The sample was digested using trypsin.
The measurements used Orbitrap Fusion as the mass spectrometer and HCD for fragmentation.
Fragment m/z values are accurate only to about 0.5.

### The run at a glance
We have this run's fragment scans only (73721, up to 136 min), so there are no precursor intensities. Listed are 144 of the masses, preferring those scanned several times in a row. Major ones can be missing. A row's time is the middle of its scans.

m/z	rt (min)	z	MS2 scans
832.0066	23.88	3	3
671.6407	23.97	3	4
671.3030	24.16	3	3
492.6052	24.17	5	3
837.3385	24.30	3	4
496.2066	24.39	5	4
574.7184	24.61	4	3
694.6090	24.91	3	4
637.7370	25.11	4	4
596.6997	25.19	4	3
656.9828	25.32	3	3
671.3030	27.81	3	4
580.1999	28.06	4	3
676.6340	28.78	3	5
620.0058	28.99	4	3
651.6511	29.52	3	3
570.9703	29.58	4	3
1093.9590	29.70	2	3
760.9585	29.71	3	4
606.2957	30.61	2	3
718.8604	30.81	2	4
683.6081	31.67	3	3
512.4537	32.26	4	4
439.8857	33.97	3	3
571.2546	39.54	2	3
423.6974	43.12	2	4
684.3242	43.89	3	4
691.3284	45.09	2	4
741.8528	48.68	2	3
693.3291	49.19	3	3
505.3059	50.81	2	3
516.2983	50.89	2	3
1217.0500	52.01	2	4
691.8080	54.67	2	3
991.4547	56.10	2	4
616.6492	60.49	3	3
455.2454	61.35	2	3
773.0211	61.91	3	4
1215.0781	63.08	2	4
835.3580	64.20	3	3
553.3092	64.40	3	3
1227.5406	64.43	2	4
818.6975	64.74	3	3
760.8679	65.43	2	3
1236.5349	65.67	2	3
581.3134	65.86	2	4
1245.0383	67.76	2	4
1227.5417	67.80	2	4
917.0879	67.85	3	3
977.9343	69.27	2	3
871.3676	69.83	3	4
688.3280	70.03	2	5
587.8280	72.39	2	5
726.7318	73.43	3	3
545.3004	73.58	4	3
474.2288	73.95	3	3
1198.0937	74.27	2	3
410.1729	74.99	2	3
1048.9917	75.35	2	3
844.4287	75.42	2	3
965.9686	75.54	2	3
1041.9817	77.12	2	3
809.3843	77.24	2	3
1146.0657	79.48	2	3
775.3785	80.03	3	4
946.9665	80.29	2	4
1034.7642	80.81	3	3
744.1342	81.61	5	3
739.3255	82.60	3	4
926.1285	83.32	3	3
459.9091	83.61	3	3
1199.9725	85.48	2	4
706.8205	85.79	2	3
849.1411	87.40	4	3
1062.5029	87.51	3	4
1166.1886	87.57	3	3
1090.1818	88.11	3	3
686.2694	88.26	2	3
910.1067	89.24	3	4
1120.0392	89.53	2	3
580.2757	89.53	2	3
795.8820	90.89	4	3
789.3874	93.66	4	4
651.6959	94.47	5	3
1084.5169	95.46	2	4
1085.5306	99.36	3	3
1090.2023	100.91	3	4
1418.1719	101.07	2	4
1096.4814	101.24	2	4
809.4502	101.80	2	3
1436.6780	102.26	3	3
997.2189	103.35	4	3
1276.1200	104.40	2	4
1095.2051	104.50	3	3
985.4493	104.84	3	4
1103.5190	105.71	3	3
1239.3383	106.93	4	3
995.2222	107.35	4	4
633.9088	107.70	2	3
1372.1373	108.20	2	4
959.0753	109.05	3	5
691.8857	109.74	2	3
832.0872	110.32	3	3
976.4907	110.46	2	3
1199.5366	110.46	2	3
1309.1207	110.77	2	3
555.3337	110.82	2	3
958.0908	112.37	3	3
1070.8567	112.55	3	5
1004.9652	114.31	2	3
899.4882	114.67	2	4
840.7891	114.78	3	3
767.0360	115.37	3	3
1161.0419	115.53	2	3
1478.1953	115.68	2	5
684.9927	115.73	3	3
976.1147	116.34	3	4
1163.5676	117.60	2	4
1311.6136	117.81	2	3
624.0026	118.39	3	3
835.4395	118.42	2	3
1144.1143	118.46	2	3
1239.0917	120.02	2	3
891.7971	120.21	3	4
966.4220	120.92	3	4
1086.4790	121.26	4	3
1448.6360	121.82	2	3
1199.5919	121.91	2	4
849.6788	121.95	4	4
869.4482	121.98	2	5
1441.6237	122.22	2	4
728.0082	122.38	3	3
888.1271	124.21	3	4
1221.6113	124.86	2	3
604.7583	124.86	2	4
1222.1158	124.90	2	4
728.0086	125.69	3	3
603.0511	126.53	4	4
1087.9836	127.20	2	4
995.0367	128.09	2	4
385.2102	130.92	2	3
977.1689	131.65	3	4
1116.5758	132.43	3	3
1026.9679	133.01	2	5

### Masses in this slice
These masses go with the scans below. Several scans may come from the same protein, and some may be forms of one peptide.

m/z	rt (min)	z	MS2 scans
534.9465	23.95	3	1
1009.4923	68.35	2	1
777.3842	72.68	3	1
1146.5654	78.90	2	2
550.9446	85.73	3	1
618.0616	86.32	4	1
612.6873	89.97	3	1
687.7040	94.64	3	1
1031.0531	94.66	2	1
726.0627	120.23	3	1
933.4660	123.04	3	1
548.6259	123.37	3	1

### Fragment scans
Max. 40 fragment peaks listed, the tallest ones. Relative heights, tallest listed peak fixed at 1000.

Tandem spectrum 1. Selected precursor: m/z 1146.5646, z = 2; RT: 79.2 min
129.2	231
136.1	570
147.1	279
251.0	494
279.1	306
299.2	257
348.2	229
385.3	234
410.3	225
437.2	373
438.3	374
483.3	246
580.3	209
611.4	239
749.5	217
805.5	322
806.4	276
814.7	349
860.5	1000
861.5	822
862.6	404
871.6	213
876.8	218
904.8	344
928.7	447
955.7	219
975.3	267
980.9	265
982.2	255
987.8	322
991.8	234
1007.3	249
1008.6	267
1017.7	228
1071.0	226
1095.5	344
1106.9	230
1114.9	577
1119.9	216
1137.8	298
Peptide call: LANALQNAGESQSFPPYN(+0.98)IEK
Chance of being right: 0.50
Competing matches: LANALQNAGESQSFPPYNIEK selected as M+1 (confidence 0.15)
The 1 Da shift has two readings: isotope or deamidation.
Assigned peaks, assuming the first: [(861.5, "y7"), (136.1, "immonium Y"), (862.6, "y7 M+1"), (1095.5, "y9"), (1137.8, "prec-H2O 2+"), (147.1, "y1"), (1008.6, "y8"), (299.2, "b3"), (483.3, "b5"), (611.4, "b6"), (129.2, "y1-H2O")]

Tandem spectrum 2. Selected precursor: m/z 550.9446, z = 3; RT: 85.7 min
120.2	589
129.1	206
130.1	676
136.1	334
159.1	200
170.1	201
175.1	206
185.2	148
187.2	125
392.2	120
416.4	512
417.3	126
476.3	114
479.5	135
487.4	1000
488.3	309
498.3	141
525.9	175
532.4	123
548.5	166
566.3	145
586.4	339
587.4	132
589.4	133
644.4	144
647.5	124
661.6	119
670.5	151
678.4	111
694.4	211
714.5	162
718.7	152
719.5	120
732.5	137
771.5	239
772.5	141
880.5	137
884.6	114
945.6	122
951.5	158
Peptide call: EGIFCGVSSGGAVAGALR
Chance of being right: 0.90
Assigned peaks: [(487.4, "y5"), (120.2, "immonium F"), (416.4, "y4"), (586.4, "y6"), (488.3, "y5 M+1"), (771.5, "y9"), (175.1, "y1"), (159.1, "a2"), (714.5, "y8"), (772.5, "y9 M+1"), (880.5, "b9"), (587.4, "y6 M+1"), (417.3, "y4 M+1"), (187.2, "b2"), (945.6, "y11"), (678.4, "a7")]

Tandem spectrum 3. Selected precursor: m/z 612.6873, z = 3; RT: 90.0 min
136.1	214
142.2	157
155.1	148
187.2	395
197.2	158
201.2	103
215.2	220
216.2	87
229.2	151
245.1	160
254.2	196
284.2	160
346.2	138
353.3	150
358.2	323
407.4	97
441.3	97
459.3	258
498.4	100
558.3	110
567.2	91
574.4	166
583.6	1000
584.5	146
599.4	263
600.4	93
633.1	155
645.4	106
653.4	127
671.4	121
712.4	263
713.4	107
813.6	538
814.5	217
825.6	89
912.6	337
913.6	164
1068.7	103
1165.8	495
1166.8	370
Peptide call: LTEDLVPGVVTLTTLHK
Chance of being right: 0.99
Assigned peaks: [(583.6, "y11 2+"), (813.6, "y7"), (1165.8, "y11"), (187.2, "a2"), (1166.8, "y11 M+1"), (912.6, "y8"), (599.4, "y5"), (712.4, "y6"), (459.3, "b4"), (215.2, "b2"), (814.5, "y7 M+1"), (574.4, "y11-H2O 2+"), (913.6, "y8 M+1"), (284.2, "y2"), (197.2, "b2-H2O"), (633.1, "y12 2+"), (653.4, "b6-H2O"), (671.4, "b6"), (713.4, "y6 M+1"), (1068.7, "y10"), (498.4, "y4"), (441.3, "b4-H2O"), (407.4, "y7 2+"), (600.4, "y5 M+1"), (825.6, "b8")]

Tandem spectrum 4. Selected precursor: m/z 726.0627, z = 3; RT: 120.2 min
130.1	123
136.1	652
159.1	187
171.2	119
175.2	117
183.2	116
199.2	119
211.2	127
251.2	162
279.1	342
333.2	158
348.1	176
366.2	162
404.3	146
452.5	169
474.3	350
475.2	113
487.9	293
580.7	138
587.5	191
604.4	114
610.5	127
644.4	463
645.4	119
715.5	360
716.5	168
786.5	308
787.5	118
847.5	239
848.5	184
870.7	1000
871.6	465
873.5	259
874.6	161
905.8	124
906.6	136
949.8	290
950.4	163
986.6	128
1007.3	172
Peptide call: VVPLPGPCAAITALSAAGLPSDR
Chance of being right: 0.90
Assigned peaks: [(644.4, "y6"), (715.5, "y7"), (474.3, "y4"), (786.5, "y8"), (873.5, "y9"), (716.5, "y7 M+1"), (874.6, "y9 M+1"), (986.6, "y10"), (171.2, "a2"), (199.2, "b2"), (645.4, "y6 M+1"), (787.5, "y8 M+1"), (175.2, "y1"), (475.2, "y4 M+1")]

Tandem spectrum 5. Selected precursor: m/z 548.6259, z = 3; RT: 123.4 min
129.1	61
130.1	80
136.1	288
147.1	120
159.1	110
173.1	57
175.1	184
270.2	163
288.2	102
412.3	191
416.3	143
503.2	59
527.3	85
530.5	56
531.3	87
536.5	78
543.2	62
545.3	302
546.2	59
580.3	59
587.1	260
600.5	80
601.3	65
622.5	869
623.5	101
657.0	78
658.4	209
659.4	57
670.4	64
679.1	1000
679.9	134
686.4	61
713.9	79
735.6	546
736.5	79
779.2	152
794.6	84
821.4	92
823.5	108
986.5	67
Peptide call: SSLLATLDYLEQLR + a sodium ion in place of a proton (+21.982 Da) (site open)
Chance of being right: 0.90
Assigned peaks: [(679.1, "y11 2+ or b12 2+"), (622.5, "y10 2+"), (735.6, "y12 2+ or b13 2+"), (545.3, "y4"), (136.1, "immonium Y"), (587.1, "y9 2+"), (658.4, "y5"), (412.3, "b8 2+"), (175.1, "y1 or b2"), (270.2, "b3-H2O or y2-H2O"), (779.2, "y13 2+"), (416.3, "y3"), (147.1, "a2"), (823.5, "b8"), (288.2, "b3 or y2"), (821.4, "y6"), (527.3, "y4-H2O or y8-H2O 2+"), (536.5, "y8 2+"), (986.5, "b9"), (686.4, "b7"), (546.2, "y4 M+1"), (659.4, "y5 M+1")]

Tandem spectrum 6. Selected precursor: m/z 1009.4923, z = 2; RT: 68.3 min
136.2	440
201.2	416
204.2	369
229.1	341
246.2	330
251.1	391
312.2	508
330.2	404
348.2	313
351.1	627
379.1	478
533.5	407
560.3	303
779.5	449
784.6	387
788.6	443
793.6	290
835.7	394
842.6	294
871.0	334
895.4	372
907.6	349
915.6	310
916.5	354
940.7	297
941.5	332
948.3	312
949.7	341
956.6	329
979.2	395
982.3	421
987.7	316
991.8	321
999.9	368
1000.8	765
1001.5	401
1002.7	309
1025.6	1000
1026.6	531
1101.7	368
Peptide call: DITLTSTCEHHFVTIDGK selected as M+1
Chance of being right: 0.85
Assigned peaks: [(312.2, "b3-H2O"), (779.5, "y7"), (201.2, "a2"), (533.5, "y5"), (330.2, "b3"), (204.2, "y2"), (999.9, "prec-H2O 2+"), (1101.7, "b10"), (916.5, "y8"), (907.6, "b16 2+"), (229.1, "b2"), (793.6, "b14 2+")]

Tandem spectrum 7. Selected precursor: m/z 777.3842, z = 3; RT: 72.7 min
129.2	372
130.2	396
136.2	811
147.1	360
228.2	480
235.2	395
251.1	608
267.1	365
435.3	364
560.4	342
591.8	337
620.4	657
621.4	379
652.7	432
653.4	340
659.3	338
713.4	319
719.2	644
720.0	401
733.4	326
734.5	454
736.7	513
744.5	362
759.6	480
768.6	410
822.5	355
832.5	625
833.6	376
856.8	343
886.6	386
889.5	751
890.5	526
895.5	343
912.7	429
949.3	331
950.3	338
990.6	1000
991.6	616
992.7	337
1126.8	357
Peptide call: LNVAASNLANADSVTGPDGQPYR
Chance of being right: 0.90
Assigned peaks: [(990.6, "y9"), (136.2, "immonium Y"), (889.5, "y8"), (620.4, "y5"), (832.5, "y7"), (991.6, "y9 M+1"), (890.5, "y8 M+1"), (228.2, "b2"), (833.6, "y7 M+1"), (435.3, "y3")]

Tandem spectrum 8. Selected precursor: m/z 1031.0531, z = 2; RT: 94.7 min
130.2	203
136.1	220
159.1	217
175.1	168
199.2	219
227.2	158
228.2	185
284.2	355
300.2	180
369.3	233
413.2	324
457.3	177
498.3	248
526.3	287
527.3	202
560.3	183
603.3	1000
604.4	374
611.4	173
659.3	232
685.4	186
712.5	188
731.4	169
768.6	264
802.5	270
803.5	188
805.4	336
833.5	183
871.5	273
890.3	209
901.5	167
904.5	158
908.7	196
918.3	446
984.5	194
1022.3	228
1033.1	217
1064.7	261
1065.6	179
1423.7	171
Peptide call: LLGLEIGADDYVAKPFSPR
Chance of being right: 0.99
Assigned peaks: [(603.3, "y5"), (918.3, "y17 2+"), (604.4, "y5 M+1"), (284.2, "b3"), (526.3, "b5"), (802.5, "y7"), (768.6, "y14 2+"), (1064.7, "y9"), (498.3, "a5"), (369.3, "a4"), (1022.3, "prec-H2O 2+"), (136.1, "immonium Y"), (199.2, "a2"), (1065.6, "y9 M+1"), (611.4, "a6"), (731.4, "y6"), (175.1, "y1"), (901.5, "y8"), (227.2, "b2")]

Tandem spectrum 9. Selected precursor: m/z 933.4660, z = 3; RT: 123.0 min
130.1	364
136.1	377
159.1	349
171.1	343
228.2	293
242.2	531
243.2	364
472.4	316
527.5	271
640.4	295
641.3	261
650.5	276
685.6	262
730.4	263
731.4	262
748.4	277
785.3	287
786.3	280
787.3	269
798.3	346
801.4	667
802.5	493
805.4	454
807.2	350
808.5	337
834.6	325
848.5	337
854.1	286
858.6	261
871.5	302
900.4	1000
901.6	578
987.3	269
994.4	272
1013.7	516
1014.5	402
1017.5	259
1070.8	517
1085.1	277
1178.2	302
Peptide call: LGAMATINQVIDQETAQLVAEEMGHK selected as M+1
Chance of being right: 0.45
Competing matches: LGAMATIN(+0.98)QVIDQETAQLVAEEMGHK (confidence 0.10); LGAMATINQVIDQ(+0.98)ETAQLVAEEMGHK (confidence 0.10); LGAMATINQ(+0.98)VIDQETAQLVAEEMGHK (confidence 0.10)
Assigned peaks, assuming the first: [(900.4, "y8"), (801.4, "y7"), (901.6, "y8 M+1"), (242.2, "b3"), (1070.8, "y19 2+"), (1013.7, "y18 2+ or y9"), (130.1, "y1-NH3"), (171.1, "b2"), (472.4, "y4"), (640.4, "b7-H2O"), (730.4, "y6")]

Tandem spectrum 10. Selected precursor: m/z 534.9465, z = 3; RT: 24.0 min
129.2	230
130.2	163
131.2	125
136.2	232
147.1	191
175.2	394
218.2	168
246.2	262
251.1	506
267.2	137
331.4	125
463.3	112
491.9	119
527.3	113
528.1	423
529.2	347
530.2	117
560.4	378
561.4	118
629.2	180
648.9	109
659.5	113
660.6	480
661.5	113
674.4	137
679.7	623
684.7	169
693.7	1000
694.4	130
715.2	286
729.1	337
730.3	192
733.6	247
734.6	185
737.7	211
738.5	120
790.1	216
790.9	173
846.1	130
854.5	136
Peptide call: ERLEALREEQMAK
Chance of being right: 0.98
Assigned peaks: [(693.7, "b11 2+"), (528.1, "b4"), (175.2, "y3 2+"), (729.1, "b12 2+"), (129.2, "y1-H2O"), (737.7, "y12 2+"), (147.1, "y1"), (218.2, "y2"), (694.4, "b6-H2O"), (659.5, "y11 2+")]

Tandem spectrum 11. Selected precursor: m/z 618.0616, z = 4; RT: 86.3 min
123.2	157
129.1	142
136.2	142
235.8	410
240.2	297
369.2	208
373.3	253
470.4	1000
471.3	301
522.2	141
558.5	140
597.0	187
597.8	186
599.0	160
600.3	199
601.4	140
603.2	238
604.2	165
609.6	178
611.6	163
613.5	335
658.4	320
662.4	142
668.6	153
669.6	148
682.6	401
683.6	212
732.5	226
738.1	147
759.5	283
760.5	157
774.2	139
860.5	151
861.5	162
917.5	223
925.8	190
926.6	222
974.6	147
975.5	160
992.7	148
Peptide call: QQEVFDLIRDHISQTGMPPTR selected as M+1
Chance of being right: 0.70
Competing matches: QQEVFDLIRDHISQ(+0.98)TGMPPTR (confidence 0.05); QQEVFDLIR(+0.98)DHISQTGMPPTR (confidence 0.05)
Assigned peaks, assuming the first: [(470.4, "y4"), (235.8, "y4 2+"), (682.6, "b11-H2O 2+"), (658.4, "y6"), (471.3, "y4 M+1"), (240.2, "b2-NH3"), (759.5, "y7"), (373.3, "y3"), (369.2, "b3-NH3"), (861.5, "y15 2+"), (760.5, "y7 M+1"), (860.5, "b7"), (992.7, "y17 2+"), (974.6, "y9")]

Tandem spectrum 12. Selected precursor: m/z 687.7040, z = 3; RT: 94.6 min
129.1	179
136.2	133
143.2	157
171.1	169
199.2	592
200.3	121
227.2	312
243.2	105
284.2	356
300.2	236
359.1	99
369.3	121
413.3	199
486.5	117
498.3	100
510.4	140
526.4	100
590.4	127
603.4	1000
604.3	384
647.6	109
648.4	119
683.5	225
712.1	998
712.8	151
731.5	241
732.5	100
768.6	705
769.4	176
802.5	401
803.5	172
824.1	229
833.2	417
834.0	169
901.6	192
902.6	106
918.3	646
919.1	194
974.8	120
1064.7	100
The same neutral mass as scan 8, at another charge and at about the same time. Shared peaks include that scan's b5, y5, y6, y7, y8, y9, y14 2+ and y17 2+.
Peptide call: LLGLEIGADDYVAKPFSPR
Chance of being right: 0.99
Assigned peaks: [(603.4, "y5"), (712.1, "y13 2+"), (768.6, "y14 2+"), (918.3, "y17 2+"), (199.2, "a2"), (833.2, "y15 2+"), (802.5, "y7"), (604.3, "y5 M+1"), (284.2, "b3"), (227.2, "b2"), (731.5, "y6"), (824.1, "y15-H2O 2+"), (683.5, "y12 2+"), (901.6, "y8"), (803.5, "y7 M+1"), (136.2, "immonium Y"), (590.4, "y10 2+"), (974.8, "y18 2+"), (902.6, "y8 M+1"), (732.5, "y6 M+1"), (498.3, "a5"), (526.4, "b5"), (1064.7, "y9"), (359.1, "y3")]

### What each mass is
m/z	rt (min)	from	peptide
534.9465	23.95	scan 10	ERLEALREEQMAK
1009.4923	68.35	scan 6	DITLTSTCEHHFVTIDGK selected as M+1
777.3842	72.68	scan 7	LNVAASNLANADSVTGPDGQPYR
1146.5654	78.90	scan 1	LANALQNAGESQSFPPYN(+0.98)IEK (uncertain)
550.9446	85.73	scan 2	EGIFCGVSSGGAVAGALR
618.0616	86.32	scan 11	QQEVFDLIRDHISQTGMPPTR selected as M+1 (modification uncertain)
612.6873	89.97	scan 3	LTEDLVPGVVTLTTLHK
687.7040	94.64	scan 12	LLGLEIGADDYVAKPFSPR
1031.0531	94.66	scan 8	LLGLEIGADDYVAKPFSPR
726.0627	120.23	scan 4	VVPLPGPCAAITALSAAGLPSDR
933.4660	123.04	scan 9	LGAMATINQVIDQETAQLVAEEMGHK selected as M+1 (only a guess)
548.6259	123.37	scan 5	SSLLATLDYLEQLR + a sodium ion in place of a proton (+21.982 Da) (site open)